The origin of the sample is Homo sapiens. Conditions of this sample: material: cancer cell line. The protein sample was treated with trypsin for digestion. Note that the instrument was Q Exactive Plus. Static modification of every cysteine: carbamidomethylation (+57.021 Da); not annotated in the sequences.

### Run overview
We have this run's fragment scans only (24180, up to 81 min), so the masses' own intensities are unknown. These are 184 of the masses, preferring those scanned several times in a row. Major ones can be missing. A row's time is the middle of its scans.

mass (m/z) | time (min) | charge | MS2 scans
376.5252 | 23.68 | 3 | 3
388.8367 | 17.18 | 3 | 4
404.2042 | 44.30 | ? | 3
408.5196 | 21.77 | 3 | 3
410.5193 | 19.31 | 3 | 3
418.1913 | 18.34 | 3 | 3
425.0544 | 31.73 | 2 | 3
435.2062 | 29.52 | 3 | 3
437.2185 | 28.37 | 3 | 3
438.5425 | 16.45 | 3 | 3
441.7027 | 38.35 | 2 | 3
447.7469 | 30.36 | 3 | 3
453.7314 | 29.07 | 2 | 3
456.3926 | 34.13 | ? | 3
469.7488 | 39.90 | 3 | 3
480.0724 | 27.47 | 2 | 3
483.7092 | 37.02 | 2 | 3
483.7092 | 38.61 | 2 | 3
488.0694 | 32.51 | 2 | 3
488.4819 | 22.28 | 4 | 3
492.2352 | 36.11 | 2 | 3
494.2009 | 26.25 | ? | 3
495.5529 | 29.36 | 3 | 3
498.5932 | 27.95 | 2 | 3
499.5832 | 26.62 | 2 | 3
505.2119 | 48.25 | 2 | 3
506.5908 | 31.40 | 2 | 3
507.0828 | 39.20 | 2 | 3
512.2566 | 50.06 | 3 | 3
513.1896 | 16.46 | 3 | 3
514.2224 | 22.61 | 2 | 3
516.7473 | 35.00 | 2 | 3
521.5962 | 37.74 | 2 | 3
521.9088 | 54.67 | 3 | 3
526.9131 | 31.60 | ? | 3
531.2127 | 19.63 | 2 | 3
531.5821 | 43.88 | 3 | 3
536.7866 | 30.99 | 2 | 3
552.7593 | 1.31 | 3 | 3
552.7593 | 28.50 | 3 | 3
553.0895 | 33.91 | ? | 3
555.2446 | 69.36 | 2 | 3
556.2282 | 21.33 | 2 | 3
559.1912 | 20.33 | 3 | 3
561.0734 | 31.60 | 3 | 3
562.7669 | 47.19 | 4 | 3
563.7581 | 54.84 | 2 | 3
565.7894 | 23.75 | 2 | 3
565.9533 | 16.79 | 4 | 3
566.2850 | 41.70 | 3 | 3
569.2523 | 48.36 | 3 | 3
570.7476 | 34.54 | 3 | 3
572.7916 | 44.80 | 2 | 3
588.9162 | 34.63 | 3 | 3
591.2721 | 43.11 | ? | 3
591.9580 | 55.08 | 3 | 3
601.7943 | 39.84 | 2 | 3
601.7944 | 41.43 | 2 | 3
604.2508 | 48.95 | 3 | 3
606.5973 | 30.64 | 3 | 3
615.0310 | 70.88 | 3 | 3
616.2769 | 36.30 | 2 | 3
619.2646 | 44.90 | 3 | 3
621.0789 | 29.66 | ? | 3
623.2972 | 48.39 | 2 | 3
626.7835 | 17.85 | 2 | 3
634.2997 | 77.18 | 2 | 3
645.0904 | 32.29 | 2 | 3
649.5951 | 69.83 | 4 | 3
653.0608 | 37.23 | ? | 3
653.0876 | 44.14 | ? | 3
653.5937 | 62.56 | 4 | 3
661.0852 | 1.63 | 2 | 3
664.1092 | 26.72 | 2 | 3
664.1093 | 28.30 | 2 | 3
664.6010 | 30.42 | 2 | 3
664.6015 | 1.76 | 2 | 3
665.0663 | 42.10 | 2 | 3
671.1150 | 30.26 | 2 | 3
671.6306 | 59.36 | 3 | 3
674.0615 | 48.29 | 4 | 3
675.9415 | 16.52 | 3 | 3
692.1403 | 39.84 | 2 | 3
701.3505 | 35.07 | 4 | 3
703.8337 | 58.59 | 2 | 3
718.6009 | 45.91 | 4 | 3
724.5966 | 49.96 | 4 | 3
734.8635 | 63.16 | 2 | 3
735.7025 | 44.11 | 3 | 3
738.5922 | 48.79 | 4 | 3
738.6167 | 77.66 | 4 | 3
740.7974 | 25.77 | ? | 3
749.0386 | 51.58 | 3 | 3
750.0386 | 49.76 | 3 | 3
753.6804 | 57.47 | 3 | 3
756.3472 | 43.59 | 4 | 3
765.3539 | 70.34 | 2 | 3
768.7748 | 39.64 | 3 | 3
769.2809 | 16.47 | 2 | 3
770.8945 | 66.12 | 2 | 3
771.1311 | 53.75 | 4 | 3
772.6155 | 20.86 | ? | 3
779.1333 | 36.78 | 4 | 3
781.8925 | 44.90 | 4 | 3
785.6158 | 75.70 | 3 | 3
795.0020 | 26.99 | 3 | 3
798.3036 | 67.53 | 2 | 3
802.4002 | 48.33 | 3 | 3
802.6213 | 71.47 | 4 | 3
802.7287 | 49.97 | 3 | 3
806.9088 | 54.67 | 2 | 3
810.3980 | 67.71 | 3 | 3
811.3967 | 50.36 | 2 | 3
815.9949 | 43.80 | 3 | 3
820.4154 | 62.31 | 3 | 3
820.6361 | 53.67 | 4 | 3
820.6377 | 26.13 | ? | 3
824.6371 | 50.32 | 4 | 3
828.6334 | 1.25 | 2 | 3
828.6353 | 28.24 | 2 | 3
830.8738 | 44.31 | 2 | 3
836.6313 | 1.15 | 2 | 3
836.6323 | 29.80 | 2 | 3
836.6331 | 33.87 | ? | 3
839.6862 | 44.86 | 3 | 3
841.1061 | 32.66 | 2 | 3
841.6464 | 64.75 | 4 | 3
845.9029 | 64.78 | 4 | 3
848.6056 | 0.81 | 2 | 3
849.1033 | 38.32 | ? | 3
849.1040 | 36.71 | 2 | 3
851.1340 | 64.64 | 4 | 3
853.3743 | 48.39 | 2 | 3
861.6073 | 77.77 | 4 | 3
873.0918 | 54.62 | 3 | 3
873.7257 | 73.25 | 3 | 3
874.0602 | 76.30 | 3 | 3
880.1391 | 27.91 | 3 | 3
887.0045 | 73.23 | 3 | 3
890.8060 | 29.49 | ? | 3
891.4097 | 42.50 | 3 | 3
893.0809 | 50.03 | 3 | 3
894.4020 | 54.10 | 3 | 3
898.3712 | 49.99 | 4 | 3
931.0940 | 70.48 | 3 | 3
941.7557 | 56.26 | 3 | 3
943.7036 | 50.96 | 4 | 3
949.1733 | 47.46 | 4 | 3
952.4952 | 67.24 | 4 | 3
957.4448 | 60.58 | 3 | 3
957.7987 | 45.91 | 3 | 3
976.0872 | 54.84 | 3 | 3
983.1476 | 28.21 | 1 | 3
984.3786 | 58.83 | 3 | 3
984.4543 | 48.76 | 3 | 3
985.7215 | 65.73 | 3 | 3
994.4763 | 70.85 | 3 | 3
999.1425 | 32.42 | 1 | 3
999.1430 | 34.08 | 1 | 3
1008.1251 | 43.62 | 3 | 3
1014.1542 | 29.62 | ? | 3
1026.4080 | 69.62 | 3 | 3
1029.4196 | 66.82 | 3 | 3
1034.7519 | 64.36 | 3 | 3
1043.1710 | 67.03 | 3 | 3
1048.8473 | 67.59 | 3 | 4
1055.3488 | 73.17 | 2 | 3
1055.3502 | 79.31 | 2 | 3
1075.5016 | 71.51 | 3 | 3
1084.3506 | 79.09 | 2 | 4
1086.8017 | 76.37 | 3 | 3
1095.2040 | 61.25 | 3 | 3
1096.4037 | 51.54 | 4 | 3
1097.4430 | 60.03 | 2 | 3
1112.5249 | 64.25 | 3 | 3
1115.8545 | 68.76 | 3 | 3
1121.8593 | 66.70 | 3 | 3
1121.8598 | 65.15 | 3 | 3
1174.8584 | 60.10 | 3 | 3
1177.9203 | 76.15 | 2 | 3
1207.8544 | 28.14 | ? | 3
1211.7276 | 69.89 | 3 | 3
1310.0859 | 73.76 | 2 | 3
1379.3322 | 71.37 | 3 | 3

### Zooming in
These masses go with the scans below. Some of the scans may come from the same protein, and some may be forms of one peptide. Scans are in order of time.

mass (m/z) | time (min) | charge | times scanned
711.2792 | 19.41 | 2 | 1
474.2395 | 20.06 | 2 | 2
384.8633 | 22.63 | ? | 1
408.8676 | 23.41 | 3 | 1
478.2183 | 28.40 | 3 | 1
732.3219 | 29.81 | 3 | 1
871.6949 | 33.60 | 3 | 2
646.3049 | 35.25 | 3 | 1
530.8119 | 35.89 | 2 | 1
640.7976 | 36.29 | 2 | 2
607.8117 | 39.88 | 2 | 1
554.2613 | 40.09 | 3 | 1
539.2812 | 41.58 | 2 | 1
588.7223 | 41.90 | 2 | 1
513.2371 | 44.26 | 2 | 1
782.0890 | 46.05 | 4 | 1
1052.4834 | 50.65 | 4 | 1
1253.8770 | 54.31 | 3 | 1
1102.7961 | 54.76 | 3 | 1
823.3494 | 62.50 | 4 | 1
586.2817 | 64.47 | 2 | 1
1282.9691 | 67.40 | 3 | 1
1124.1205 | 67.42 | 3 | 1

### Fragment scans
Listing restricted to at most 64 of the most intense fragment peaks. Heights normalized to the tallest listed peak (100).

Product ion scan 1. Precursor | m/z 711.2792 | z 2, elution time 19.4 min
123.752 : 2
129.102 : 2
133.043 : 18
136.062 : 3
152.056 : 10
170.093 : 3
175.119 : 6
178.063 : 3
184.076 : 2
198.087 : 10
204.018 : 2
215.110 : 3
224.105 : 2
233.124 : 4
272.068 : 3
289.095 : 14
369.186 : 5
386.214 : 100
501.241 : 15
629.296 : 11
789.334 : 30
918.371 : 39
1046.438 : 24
Explained peaks: imm C(cam) 133.043, y1 175.119, b3-H2O 198.087, internal CQ 289.095, y3-NH3 369.186, y3 386.214, y4 501.241, y5 629.296, y6 789.334, y7 918.371, y8 1046.438
Candidate: GSACQECQDPNR (0.99)

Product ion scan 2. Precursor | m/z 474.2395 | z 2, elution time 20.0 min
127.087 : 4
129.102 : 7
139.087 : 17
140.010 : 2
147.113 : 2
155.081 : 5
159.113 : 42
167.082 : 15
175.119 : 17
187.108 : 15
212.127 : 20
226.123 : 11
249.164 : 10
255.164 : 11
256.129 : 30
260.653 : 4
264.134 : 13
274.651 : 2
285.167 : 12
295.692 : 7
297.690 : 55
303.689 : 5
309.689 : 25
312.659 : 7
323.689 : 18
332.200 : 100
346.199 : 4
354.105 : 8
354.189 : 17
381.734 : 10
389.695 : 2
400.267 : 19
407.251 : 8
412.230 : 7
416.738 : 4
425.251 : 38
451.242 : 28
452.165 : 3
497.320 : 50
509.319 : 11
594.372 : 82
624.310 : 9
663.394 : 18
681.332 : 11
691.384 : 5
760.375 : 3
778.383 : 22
Explained peaks: a2 159.113, y1 175.119, b2 187.108, y4(2+) 249.164, b3-H3PO4 256.129, y5(2+) 297.690, y6-H3PO4(2+) 332.200, b3 354.105, y7-H3PO4(2+) 381.734, y3 400.267, parent-H3PO4(2+) 425.251, y4 497.320, y5 594.372, y6-H3PO4 663.394
Candidate: SVS(+79.97)PPPKR (0.99)

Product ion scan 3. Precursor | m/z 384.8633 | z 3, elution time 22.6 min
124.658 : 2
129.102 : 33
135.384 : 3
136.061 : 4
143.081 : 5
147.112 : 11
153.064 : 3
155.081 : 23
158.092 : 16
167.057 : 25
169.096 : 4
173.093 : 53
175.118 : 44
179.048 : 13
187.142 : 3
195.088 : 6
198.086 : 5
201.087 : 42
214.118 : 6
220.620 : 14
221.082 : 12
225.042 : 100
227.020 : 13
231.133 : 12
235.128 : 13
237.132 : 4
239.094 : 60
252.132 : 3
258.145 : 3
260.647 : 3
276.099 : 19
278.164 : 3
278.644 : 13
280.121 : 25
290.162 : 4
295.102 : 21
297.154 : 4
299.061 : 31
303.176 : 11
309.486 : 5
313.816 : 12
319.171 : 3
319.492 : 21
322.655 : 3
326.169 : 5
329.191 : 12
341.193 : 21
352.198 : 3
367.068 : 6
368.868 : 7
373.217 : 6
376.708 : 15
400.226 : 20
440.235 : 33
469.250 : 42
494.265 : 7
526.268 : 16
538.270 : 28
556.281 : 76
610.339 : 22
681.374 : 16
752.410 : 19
Explained peaks: y1-NH3 158.092, a2 173.093, y1 175.118, b2 201.087, internal AAA 214.118, y4(2+) 220.620, y3 303.176, y7(2+) 341.193, y8(2+) 376.708, y4 440.235, y6 610.339, y7 681.374, y8 752.410
Candidate: AEAEAAAVHGAR (0.99)

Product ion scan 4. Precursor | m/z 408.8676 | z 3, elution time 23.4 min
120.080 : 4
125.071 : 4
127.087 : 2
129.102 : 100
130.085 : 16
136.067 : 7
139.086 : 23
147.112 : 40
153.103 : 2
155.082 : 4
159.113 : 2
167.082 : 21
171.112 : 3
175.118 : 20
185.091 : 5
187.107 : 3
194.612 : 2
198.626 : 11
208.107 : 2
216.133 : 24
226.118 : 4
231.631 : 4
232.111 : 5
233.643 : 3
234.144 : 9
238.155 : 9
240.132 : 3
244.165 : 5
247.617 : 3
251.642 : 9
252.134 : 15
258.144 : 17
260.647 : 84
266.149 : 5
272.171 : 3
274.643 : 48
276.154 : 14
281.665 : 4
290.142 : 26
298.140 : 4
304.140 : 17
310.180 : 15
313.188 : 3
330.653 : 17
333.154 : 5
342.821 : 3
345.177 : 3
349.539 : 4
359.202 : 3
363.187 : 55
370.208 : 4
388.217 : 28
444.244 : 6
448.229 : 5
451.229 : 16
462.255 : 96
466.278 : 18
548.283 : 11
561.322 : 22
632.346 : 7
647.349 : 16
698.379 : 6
Explained peaks: y1-H2O 129.102, y1-NH3 130.085, y1 147.112, b2 216.133, y4(2+) 231.631, y2-H2O 258.144, y2 276.154, b3 313.188, y3-H2O 345.177, y3 363.187, y4-H2O 444.244, y4 462.255, y5 561.322
Candidate: SKPSS(+79.97)PVVSEK (0.70); alternatively SKPS(+79.97)SPVVSEK (0.25)

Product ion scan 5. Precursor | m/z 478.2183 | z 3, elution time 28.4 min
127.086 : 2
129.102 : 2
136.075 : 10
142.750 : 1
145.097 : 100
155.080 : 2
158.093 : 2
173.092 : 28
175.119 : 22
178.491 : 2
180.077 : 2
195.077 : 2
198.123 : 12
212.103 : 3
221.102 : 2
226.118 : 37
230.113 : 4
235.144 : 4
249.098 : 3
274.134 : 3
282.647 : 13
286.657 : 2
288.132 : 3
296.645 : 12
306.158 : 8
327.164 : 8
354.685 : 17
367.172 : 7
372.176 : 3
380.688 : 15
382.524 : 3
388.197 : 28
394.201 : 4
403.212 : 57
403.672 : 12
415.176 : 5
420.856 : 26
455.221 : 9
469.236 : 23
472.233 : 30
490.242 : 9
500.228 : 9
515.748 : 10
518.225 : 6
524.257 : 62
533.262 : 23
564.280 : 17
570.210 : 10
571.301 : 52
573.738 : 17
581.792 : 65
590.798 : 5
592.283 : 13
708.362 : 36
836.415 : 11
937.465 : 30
Explained peaks: a2 145.097, b2-H2O 155.080, y1-NH3 158.093, b2 173.092, y1 175.119, internal PQ-CO 198.123, internal QT-H2O 212.103, internal PQ 226.118, internal QT 230.113, y2 306.158, internal PQT 327.164, y6-H3PO4(2+) 354.685, internal TQH 367.172, y3 403.212, y6(2+) 403.672, y10(3+) 420.856, internal PQTQ 455.221, y8-H3PO4(2+) 469.236, y4-H3PO4 472.233, y8(2+) 518.225, y9-H3PO4(2+) 533.262, y4 570.210, y5-H3PO4 571.301, y9-NH3(2+) 573.738, y10-H3PO4(2+) 581.792, internal PQTQH 592.283, y6-H3PO4 708.362, y7-H3PO4 836.415, y8-H3PO4 937.465
Candidate: TAPQTQHVS(+79.97)PMR (0.99)

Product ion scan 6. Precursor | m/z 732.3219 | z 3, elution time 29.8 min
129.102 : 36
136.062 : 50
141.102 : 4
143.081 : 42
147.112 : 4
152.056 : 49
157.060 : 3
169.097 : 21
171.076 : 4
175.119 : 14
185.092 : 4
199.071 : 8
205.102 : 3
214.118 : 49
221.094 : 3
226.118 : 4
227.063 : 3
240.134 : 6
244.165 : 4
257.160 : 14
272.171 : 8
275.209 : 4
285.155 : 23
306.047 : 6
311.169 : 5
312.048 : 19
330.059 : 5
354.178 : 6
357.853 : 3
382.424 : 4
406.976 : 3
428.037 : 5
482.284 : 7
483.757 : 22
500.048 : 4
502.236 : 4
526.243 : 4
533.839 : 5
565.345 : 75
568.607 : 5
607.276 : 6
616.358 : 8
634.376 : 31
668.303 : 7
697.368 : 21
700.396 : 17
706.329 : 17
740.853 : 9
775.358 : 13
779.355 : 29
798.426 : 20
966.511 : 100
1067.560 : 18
Explained peaks: internal PA-CO 141.102, b2 143.081, internal PA 169.097, y1 175.119, internal PS 185.092, b3 214.118, a4 257.160, b4 285.155, y4 482.284, y9(2+) 483.757, y6 697.368, y13(2+) 706.329, y14-H3PO4(2+) 740.853, y7 798.426, y9 966.511, y10 1067.560
Candidate: AAAAASSSS(+79.97)PSCTPATSQGHLR (0.85); alternatively AAAAAS(+79.97)SSSPSCTPATSQGHLR (0.05)

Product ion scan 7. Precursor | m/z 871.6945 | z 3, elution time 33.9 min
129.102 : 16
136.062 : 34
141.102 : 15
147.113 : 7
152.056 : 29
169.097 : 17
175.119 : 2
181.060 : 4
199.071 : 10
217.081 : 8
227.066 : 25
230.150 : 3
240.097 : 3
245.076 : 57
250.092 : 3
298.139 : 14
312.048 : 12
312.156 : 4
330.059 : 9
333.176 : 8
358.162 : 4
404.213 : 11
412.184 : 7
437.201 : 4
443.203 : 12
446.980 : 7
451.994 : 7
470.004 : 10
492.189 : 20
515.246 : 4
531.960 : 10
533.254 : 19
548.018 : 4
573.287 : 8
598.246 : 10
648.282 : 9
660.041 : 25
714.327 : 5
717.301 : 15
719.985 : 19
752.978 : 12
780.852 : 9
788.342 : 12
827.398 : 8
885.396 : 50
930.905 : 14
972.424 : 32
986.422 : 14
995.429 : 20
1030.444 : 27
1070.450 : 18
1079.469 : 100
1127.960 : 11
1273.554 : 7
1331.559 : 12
Explained peaks: y1-H2O 129.102, internal PA-CO 141.102, y1 147.113, internal PA 169.097, a2 217.081, b2-H2O 227.066, internal TK 230.150, b2 245.076, internal PAE 298.139, y3 333.176, b3 358.162, y4 404.213, internal PAEN 412.184, b4-H2O 437.201, y9-H3PO4(2+) 443.203, y9(2+) 492.189, y5-H2O 515.246, y5 533.254, internal PAENGE 598.246, y6 648.282, y7-H3PO4 717.301, y15-H3PO4(2+) 780.852, y8-H3PO4 788.342, y9-H3PO4 885.396, y18-H3PO4(2+) 930.905, y10-H3PO4 972.424, y19-H3PO4(2+) 995.429, y21-H3PO4(2+) 1079.469, y13-H3PO4 1331.559
Candidate: EDLPAENGETKTEESPAS(+79.97)DEAGEK (0.99)

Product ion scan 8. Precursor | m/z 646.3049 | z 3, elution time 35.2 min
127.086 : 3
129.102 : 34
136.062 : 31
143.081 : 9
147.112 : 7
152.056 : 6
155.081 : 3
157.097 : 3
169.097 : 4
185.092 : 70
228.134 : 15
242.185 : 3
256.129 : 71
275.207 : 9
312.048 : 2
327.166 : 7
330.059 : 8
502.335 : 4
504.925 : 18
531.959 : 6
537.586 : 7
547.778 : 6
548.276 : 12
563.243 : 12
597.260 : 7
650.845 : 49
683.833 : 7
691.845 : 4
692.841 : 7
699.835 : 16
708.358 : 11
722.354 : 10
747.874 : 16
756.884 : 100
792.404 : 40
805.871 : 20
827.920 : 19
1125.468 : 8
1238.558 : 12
Explained peaks: y1-H2O 129.102, internal AA 143.081, y1 147.112, a2 157.097, internal AP 169.097, b2 185.092, a3 228.134, internal LK 242.185, b3 256.129, y2 275.207, b4 327.166, y4 502.335, y11-H3PO4(2+) 650.845, y11(2+) 699.835, y12-H3PO4(2+) 708.358, y13-H3PO4(2+) 756.884, y14-H3PO4(2+) 792.404, y13(2+) 805.871, y15-H3PO4(2+) 827.920
Candidate: (+42.01)-AAAAPDSRVS(+79.97)EEENLKK (0.55); alternatively (+42.01)-AAAAPDS(+79.97)RVSEEENLKK (0.40)

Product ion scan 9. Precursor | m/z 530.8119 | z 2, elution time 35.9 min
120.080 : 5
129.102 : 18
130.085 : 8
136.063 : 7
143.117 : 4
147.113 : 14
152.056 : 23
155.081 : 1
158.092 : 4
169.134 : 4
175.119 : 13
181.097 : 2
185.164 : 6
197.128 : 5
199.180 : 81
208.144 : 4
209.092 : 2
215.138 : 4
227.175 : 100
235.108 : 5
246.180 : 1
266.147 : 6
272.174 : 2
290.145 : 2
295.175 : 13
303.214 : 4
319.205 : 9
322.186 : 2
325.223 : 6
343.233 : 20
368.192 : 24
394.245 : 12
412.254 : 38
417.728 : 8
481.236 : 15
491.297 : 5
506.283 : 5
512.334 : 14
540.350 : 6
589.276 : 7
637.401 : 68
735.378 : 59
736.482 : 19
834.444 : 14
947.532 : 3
Explained peaks: y1-H2O 129.102, y1-NH3 130.085, y1 147.113, internal VP-CO 169.134, internal VP 197.128, a2 199.180, b2 227.175, y2 246.180, y6-H3PO4(2+) 319.205, y3-H2O 325.223, y3 343.233, y6(2+) 368.192, y4-H3PO4 412.254, y7(2+) 417.728, y5-H3PO4 540.350, internal PKS(+79.97)PV 589.276, y6-H3PO4 637.401, y6 735.378, y7 834.444, y8 947.532
Candidate: ILVPKS(+79.97)PVK (0.99)

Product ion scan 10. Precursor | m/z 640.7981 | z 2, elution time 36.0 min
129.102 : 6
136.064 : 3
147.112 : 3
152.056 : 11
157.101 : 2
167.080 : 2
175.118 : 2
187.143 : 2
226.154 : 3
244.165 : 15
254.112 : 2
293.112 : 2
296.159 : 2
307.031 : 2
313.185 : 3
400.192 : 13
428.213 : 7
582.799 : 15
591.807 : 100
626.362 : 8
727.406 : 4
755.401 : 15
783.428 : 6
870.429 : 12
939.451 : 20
Explained peaks: y1-H2O 129.102, y1 147.112, y2-H2O 226.154, y2 244.165, y3-H3PO4 313.185, b4 400.192, y4-H3PO4 428.213, parent-H3PO4(2+) 591.807, b6 626.362, a7 727.406, b7 755.401, y7-H3PO4 783.428, b8 870.429, b9-H3PO4 939.451
Candidate: RAGDLLEDS(+79.97)PK (0.99)

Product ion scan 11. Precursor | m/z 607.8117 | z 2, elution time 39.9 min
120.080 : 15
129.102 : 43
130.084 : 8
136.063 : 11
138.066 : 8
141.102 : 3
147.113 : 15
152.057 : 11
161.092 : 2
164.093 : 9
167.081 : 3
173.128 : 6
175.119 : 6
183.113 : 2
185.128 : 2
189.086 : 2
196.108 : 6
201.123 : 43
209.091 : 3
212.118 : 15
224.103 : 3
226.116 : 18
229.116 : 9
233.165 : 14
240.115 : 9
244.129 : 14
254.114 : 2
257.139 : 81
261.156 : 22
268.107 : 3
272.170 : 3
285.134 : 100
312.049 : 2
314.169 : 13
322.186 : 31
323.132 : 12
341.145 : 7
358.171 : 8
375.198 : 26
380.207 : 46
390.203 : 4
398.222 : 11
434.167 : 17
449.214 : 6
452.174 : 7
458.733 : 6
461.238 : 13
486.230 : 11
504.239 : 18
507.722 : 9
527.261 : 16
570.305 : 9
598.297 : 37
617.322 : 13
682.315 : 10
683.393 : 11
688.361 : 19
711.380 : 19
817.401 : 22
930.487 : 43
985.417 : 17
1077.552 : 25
Explained peaks: imm F 120.080, y1-H2O 129.102, y1 147.113, internal AI 185.128, y2-NH3 244.129, a2 257.139, y2 261.156, b2 285.134, internal LEA 314.169, y3-NH3 358.171, y3 375.198, b3-H2O 380.207, internal FLE 390.203, b3 398.222, internal FLEA 461.238, y4-H2O 486.230, y4 504.239, b4 527.261, a5 570.305, b5 598.297, y5 617.322, y6 688.361, b6 711.380, y7 817.401, y8 930.487, y9 1077.552
Candidate: HFLEAIENNK (0.99)

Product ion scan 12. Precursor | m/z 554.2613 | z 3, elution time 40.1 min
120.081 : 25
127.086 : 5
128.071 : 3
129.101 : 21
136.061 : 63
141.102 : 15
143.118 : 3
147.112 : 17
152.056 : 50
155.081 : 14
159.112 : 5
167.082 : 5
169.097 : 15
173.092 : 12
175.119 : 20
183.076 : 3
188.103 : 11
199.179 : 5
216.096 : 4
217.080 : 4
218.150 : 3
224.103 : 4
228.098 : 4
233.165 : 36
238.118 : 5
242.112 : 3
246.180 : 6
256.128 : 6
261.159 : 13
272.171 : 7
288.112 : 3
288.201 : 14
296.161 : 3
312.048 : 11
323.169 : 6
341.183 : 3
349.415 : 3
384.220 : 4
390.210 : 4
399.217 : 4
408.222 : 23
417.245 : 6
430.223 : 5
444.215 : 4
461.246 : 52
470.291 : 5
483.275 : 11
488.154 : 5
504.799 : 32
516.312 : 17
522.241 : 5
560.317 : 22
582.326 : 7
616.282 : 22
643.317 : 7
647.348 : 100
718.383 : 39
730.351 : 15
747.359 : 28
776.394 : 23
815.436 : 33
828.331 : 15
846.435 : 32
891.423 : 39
Explained peaks: a2 127.086, b2 155.081, y1 175.119, b3-H2O 224.103, internal SPA-H2O 238.118, b3 242.112, internal SPA 256.128, internal PVGS 341.183, y3 390.210, y8-H2O(2+) 399.217, y8(2+) 408.222, y4-NH3 444.215, y4 461.246, b5-H2O 488.154, y5 560.317, y6 647.348, y7 718.383, y8 815.436, b9-H2O 828.331
Candidate: GPSPS(+79.97)PVGSPASVAQSR (0.65); alternatively GPS(+79.97)PSPVGSPASVAQSR (0.25)

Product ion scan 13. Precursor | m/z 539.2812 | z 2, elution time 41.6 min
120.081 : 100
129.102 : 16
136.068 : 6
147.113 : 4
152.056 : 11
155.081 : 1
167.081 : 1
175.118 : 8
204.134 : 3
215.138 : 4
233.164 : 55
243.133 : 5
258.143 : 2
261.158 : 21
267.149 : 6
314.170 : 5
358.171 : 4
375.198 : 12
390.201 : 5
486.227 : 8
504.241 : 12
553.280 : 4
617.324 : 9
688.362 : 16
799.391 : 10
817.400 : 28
Compared with scan 11, the neutral mass is about 137.06 Da lighter. Recurring here: that scan's y1, y3, y4, y5 and y6. Moved by the same mass: scan 11's b3 to 261.158 (b2 here), b4 to 390.201 (b3 here).
Explained peaks: imm F 120.081, y1-H2O 129.102, y1 147.113, internal LE-CO 215.138, a2 233.164, internal LE 243.133, b2 261.158, internal LEA 314.170, y3-NH3 358.171, y3 375.198, b3 390.201, y4-H2O 486.227, y4 504.241, y5 617.324, y6 688.362, b7-H2O 799.391, b7 817.400
Candidate: FLEAIENNK (0.99)

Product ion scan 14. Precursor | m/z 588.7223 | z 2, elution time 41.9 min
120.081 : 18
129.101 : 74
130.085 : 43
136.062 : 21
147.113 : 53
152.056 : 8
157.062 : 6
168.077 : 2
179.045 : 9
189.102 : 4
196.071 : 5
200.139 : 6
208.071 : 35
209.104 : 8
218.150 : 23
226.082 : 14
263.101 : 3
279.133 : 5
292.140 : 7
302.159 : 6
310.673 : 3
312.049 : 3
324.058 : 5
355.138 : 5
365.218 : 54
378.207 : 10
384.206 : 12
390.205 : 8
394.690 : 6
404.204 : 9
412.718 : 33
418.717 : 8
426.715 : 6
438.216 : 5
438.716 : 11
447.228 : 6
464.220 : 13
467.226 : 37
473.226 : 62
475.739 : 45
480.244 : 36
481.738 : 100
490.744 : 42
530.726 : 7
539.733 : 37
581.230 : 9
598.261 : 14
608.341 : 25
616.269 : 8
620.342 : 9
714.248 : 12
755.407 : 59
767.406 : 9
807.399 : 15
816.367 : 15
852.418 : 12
Explained peaks: imm F 120.081, y1-H2O 129.101, y1-NH3 130.085, y1 147.113, b2-H3PO4 157.062, y2-H2O 200.139, y2 218.150, b3-H3PO4 324.058, y3 365.218, y6(2+) 378.207, y7-H3PO4(2+) 412.718, y4 480.244, parent-H3PO4(2+) 539.733, y5 608.341, b6-H3PO4 714.248, y6 755.407
Candidate: S(+79.97)SS(+79.97)FKDFAK (0.50); alternatively SS(+79.97)S(+79.97)FKDFAK (0.45)

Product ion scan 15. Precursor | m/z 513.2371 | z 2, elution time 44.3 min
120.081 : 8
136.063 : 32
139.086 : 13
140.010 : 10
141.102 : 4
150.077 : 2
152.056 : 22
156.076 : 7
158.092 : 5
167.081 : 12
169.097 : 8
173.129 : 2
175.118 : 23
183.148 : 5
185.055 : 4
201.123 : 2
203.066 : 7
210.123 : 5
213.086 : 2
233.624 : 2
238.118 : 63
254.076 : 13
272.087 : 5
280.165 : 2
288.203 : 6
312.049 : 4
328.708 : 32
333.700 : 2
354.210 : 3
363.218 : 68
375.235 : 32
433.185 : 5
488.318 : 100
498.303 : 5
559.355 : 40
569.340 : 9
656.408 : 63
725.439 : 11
Explained peaks: internal PA-CO 141.102, y1-NH3 158.092, internal PA 169.097, internal LS-CO 173.129, y1 175.118, b2-H2O 185.055, internal LS 201.123, b2 203.066, b3-H3PO4 272.087, y2 288.203, y6(2+) 328.708, y7-H3PO4(2+) 363.218, y3 375.235, y4 488.318, y5 559.355, y6 656.408
Candidate: DSS(+79.97)PALSLR (0.99)

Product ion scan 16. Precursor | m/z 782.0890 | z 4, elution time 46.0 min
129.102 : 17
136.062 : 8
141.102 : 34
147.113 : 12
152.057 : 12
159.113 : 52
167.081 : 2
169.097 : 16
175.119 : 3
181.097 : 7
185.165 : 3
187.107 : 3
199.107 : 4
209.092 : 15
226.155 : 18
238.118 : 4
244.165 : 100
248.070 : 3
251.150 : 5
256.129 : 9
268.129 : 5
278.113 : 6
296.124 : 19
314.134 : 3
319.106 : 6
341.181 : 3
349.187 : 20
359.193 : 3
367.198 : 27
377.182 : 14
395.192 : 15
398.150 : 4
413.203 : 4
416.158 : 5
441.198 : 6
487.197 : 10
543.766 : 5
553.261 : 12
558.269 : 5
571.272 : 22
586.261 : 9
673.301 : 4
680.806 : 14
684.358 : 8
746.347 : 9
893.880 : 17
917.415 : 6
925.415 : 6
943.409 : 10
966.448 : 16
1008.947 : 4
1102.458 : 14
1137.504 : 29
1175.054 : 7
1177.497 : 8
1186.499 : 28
Explained peaks: y1-H2O 129.102, y1 147.113, a2 199.107, b2-H2O 209.092, y2-H2O 226.155, internal PAS-H2O 238.118, y2 244.165, internal PAS 256.129, b3-H2O 296.124, b3 314.134, internal ASC 319.106, y3-H2O 341.181, y3 359.193, b4-H2O 395.192, b4 413.203, internal PASC 416.158, internal LPDD 441.198, internal PASCA 487.197, y5-H2O 553.261, y5 571.272, y6 684.358
Candidate: EPSVPASCAVSATYERS(+79.97)PS(+79.97)PAHLPDDPK (0.25); alternatively EPSVPAS(+79.97)CAVSATYERSPS(+79.97)PAHLPDDPK (0.15); alternatively EPSVPAS(+79.97)CAVSATYERS(+79.97)PSPAHLPDDPK (0.15); alternatively EPSVPASCAVS(+79.97)ATYERSPS(+79.97)PAHLPDDPK (0.05)

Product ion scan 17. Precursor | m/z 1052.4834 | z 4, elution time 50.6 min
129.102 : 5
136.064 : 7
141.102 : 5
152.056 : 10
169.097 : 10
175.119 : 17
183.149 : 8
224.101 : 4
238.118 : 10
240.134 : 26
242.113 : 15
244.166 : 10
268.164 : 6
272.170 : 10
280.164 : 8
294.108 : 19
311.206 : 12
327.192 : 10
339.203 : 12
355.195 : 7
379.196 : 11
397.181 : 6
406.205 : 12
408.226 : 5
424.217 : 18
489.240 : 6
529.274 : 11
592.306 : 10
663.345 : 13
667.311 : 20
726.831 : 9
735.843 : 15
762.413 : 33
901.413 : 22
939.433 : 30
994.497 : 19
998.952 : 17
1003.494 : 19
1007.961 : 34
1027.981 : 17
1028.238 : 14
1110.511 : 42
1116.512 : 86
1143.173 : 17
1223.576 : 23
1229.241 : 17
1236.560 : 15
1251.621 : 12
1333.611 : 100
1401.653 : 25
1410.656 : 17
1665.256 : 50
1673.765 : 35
Explained peaks: internal PA-CO 141.102, internal PA 169.097, y1 175.119, b3-H2O 224.101, internal PAA 240.134, b3 242.113, internal GPL 268.164, internal PAAV 339.203, b4 355.195, internal PGNQ 397.181, b5-H3PO4 424.217, y4 489.240, b7-H3PO4 592.306, b8-H3PO4 663.345, y12(2+) 667.311, y13-H2O(2+) 726.831, y13(2+) 735.843, b9-H3PO4 762.413, y16(2+) 901.413, b10-H2O 939.433, parent-H3PO4(4+) 1027.981, parent-H3PO4(4+) iso1 1028.238, y31(3+) 1116.512, y35(3+) 1229.241, y11 1236.560, y12 1333.611, y26-H2O(2+) 1401.653, y26(2+) 1410.656, y31-H2O(2+) 1665.256
Candidate: SGPLS(+79.97)PAAVPGNQMPPRPPSGQSDSIMHPSMNQSSIAQDR (0.65); alternatively SGPLSPAAVPGNQMPPRPPS(+79.97)GQSDSIMHPSMNQSSIAQDR (0.10); alternatively SGPLSPAAVPGNQMPPRPPSGQS(+79.97)DSIMHPSMNQSSIAQDR (0.10)

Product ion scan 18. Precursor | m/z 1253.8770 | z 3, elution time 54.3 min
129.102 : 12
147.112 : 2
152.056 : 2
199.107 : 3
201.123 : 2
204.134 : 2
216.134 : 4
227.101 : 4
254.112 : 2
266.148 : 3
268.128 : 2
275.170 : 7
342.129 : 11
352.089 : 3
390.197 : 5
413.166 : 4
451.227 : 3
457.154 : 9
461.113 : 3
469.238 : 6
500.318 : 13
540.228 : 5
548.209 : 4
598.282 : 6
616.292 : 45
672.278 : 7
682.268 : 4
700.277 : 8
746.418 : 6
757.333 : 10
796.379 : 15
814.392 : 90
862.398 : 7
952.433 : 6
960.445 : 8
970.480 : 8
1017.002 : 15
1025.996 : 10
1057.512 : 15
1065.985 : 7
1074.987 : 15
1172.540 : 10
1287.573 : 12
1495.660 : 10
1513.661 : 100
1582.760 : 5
Explained peaks: y1-H2O 129.102, y1 147.112, b2-NH3 199.107, y2 204.134, b2 216.134, internal PE 227.101, y3 275.170, internal PED 342.129, internal PSS(+79.97) 352.089, y4 390.197, internal PEDA 413.166, internal PEDD 457.154, b5-H3PO4 469.238, internal PTPED 540.228, internal PSS(+79.97)PV 548.209, y6-H2O 598.282, y6 616.292, y15(2+) 757.333, y8-H2O 796.379, y8 814.392, b8 862.398, y10 970.480, y11 1057.512, b19-H3PO4(2+) 1074.987, y12 1172.540, y13 1287.573, y15-H2O 1495.660, y15 1513.661
Candidate: SKPSS(+79.97)PVVS(+79.97)EKEFNLDDNIPEDDSGVPTPEDAGK (0.70); alternatively SKPS(+79.97)SPVVS(+79.97)EKEFNLDDNIPEDDSGVPTPEDAGK (0.20)

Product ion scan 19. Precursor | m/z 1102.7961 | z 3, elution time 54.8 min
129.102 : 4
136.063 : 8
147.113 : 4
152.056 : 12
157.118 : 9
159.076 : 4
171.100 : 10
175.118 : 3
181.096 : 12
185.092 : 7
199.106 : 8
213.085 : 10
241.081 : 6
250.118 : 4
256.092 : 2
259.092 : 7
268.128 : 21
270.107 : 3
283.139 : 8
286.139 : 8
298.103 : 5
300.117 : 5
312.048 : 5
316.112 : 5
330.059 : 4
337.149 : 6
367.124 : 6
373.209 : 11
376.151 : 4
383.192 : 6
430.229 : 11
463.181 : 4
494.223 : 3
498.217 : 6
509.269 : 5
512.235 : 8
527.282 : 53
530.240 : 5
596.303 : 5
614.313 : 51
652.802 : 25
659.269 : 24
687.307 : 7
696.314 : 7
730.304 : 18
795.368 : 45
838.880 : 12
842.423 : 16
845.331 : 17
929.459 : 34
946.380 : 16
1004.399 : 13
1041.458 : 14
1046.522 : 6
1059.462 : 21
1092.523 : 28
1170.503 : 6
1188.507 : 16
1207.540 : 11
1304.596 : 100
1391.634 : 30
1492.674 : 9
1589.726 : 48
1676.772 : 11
Explained peaks: y1-H2O 129.102, y1 147.113, internal SA 159.076, internal PT-H2O 181.096, internal SP 185.092, internal PT 199.106, internal PD 213.085, internal EE-H2O 241.081, internal EE 259.092, internal SPT-H2O 268.128, internal SPT 286.139, internal EEG-H2O 298.103, internal SPD 300.117, internal EEG 316.112, y3 373.209, internal PDY 376.151, b4-H3PO4 383.192, y4 430.229, internal SPDY 463.181, internal PTSPD 498.217, y5-H2O 509.269, b5-H3PO4 512.235, y5 527.282, y6-H2O 596.303, y6 614.313, y12(2+) 652.802, b6-H3PO4 659.269, y13-H2O(2+) 687.307, y13(2+) 696.314, b7-H3PO4 730.304, y15(2+) 795.368, y16(2+) 838.880, y8 842.423, b8-H3PO4 845.331, y9 929.459, b9-H3PO4 946.380, b10-H3PO4 1059.462, y10 1092.523, b11-H3PO4 1188.507, y11 1207.540, y12 1304.596, y13 1391.634, y14 1492.674, y15 1589.726, y16 1676.772
Candidate: ALS(+79.97)EEM(+15.99)ADTLEEGSASPTSPDYSLDSPGPEK (0.95)

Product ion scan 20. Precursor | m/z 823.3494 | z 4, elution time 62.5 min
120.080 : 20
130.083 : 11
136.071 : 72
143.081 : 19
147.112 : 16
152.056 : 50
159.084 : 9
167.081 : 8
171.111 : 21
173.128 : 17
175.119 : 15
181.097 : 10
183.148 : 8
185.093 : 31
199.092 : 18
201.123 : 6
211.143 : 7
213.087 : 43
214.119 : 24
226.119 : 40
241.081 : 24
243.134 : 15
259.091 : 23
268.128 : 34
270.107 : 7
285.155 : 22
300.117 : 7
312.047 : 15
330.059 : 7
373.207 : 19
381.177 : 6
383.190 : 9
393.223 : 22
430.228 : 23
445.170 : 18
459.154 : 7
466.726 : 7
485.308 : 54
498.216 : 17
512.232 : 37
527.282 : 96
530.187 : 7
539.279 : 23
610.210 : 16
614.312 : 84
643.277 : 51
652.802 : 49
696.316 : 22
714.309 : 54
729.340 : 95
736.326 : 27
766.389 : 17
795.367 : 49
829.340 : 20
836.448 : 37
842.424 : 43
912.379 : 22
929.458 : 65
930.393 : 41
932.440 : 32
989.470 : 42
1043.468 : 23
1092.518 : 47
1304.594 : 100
Against scan 19, this peptide measures about 16.00 Da lighter. Shared peaks include that scan's y6, y8, y9, y10, y12, y12(2+), y13(2+) and y15(2+).
Explained peaks: y1 147.112, internal SP-H2O 167.081, internal SL-CO 173.128, internal SP 185.093, internal SL 201.123, internal PD 213.087, internal EE-H2O 241.081, internal LE 243.134, internal EE 259.091, internal SPD 300.117, y3 373.207, internal PGPE 381.177, b4-H3PO4 383.190, y4 430.228, internal PTSPD 498.216, b5-H3PO4 512.232, y5 527.282, b5 610.210, y6 614.312, b6-H3PO4 643.277, y12(2+) 652.802, y13(2+) 696.316, b7-H3PO4 714.309, y7 729.340, y15(2+) 795.367, b8-H3PO4 829.340, y8 842.424, y9 929.458, b9-H3PO4 930.393, b10-H3PO4 1043.468, y10 1092.518, y12 1304.594
Candidate: ALS(+79.97)EEMADTLEEGSASPTSPDYSLDSPGPEK (0.99)

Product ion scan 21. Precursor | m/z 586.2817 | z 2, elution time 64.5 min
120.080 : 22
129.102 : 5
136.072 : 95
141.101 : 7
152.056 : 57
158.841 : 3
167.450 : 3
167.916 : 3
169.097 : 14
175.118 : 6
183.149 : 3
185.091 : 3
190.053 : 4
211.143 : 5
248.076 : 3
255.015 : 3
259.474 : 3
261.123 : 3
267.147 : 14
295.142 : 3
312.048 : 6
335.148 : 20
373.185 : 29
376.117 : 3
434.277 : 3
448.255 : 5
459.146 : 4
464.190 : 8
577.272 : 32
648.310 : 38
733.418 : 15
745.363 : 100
Explained peaks: nothing assigned
Candidate: not identified

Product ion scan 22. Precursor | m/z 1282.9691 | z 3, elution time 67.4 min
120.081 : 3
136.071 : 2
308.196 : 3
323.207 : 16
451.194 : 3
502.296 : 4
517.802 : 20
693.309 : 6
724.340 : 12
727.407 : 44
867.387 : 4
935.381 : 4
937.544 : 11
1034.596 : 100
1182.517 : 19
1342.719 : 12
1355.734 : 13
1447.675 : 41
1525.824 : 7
Explained peaks: imm F 120.081, internal PPL 308.196, internal PPK 323.207, y5 502.296, y11(2+) 517.802, y8 727.407, b8 867.387, y10 937.544, y11 1034.596, y27-H3PO4(2+) 1342.719, y14 1355.734, y16 1525.824
Candidate: FTSSQTQSPTPPKPPS(+79.97)PSFELGLSSFPPLPGAAGNLK (0.35); alternatively FTSSQTQSPTPPKPPSPS(+79.97)FELGLSSFPPLPGAAGNLK (0.10); alternatively FTSSQTQSPT(+79.97)PPKPPSPSFELGLSSFPPLPGAAGNLK (0.05)

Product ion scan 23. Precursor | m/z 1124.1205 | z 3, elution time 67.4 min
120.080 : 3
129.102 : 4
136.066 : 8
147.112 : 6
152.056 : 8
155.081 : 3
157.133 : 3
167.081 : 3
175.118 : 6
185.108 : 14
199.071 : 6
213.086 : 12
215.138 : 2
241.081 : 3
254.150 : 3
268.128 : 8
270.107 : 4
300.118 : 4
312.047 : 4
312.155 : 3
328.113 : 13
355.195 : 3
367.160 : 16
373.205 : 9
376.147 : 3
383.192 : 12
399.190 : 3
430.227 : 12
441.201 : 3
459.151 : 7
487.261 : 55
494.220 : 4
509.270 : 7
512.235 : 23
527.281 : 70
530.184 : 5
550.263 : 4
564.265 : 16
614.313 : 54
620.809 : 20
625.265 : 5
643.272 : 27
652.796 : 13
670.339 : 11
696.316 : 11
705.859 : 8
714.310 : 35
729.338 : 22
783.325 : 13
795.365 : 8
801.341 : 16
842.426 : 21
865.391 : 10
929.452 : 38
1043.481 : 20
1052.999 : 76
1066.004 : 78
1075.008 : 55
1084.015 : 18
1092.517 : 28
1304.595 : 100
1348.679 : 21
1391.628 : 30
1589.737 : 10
Relative to scan 20, this peptide measures about 79.97 Da heavier. The peaks in common include scan 20's y7, y8, y9, y10, y12, y12(2+), y13(2+) and y15(2+).
Explained peaks: y1-H2O 129.102, y1 147.112, internal PG 155.081, a2 157.133, internal PD 213.086, internal TL 215.138, b3-H3PO4 254.150, internal SPD 300.118, y3-H2O 355.195, y3 373.205, internal PDY 376.147, b4-H3PO4 383.192, y4 430.227, y5-H2O 509.270, b5-H3PO4 512.235, y5 527.281, y6 614.313, b6-H3PO4 643.272, y12(2+) 652.796, y13(2+) 696.316, b7-H3PO4 714.310, y7 729.338, y15(2+) 795.365, y8 842.426, y17-H3PO4(2+) 865.391, y9 929.452, y10 1092.517, y12 1304.595, y13 1391.628, y15 1589.737
Candidate: ALS(+79.97)EEMADTLEEGSAS(+79.97)PTSPDYSLDSPGPEK (0.85); alternatively ALS(+79.97)EEMADTLEEGS(+79.97)ASPTSPDYSLDSPGPEK (0.05)

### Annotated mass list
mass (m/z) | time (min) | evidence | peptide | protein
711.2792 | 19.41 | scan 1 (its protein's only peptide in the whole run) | GSACQECQDPNR | STAB1 (rests on one peptide)
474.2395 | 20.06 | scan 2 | SVS(+79.97)PPPKR | SRSF6
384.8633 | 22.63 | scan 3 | AEAEAAAVHGAR | RBM26
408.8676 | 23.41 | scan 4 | SKPSS(+79.97)PVVSEK (site uncertain) | SASH3
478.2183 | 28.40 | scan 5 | TAPQTQHVS(+79.97)PMR | EEF1D
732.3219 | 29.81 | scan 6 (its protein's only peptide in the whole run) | AAAAASSSS(+79.97)PSCTPATSQGHLR (site uncertain) | BEND4 (rests on one peptide)
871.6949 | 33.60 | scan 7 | EDLPAENGETKTEESPAS(+79.97)DEAGEK | HMGN1
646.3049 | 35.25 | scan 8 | (+42.01)-AAAAPDSRVS(+79.97)EEENLKK (site uncertain) | RRP15
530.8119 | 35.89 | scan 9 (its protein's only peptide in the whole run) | ILVPKS(+79.97)PVK | CDYL (rests on one peptide)
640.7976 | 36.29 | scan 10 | RAGDLLEDS(+79.97)PK | HDGF
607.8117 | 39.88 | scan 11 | HFLEAIENNK | ZC3H15
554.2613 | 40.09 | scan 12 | GPSPS(+79.97)PVGSPASVAQSR (site uncertain) | ARID1A
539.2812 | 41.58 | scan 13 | FLEAIENNK | ZC3H15
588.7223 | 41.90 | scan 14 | S(+79.97)SS(+79.97)FKDFAK (site uncertain) | SASH3
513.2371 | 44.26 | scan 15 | DSS(+79.97)PALSLR | LYSMD2
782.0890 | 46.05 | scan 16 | EPSVPASCAVSATYERS(+79.97)PS(+79.97)PAHLPDDPK (only a guess) | LARP4B, if the peptide is right
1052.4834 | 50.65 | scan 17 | SGPLS(+79.97)PAAVPGNQMPPRPPSGQSDSIMHPSMNQSSIAQDR (site uncertain) | ARID1A
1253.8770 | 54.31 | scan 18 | SKPSS(+79.97)PVVS(+79.97)EKEFNLDDNIPEDDSGVPTPEDAGK (site uncertain) | SASH3
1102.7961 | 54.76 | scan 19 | ALS(+79.97)EEM(+15.99)ADTLEEGSASPTSPDYSLDSPGPEK | SASH3
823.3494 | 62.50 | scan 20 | ALS(+79.97)EEMADTLEEGSASPTSPDYSLDSPGPEK | SASH3
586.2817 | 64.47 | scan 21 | unknown | -
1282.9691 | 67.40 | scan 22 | FTSSQTQSPTPPKPPS(+79.97)PSFELGLSSFPPLPGAAGNLK (only a guess) | LARP4B, if the peptide is right
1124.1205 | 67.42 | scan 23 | ALS(+79.97)EEMADTLEEGSAS(+79.97)PTSPDYSLDSPGPEK (site uncertain) | SASH3

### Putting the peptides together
- Scans 4, 14, 18, 19, 20 and 23: 4 peptides of SAM and SH3 domain-containing protein 3 (SASH3, O75995). These scans cover residues 25-67 and 95-125 of its 380 residues.
- Scans 11 and 13: 2 peptides of Zinc finger CCCH domain-containing protein 15 (ZC3H15, Q8WU90). These scans cover residues 182-191 of its 426 residues.
- Scans 12 and 17: 2 peptides of AT-rich interactive domain-containing protein 1A (ARID1A, O14497). These scans cover residues 694-750 of its 2285 residues.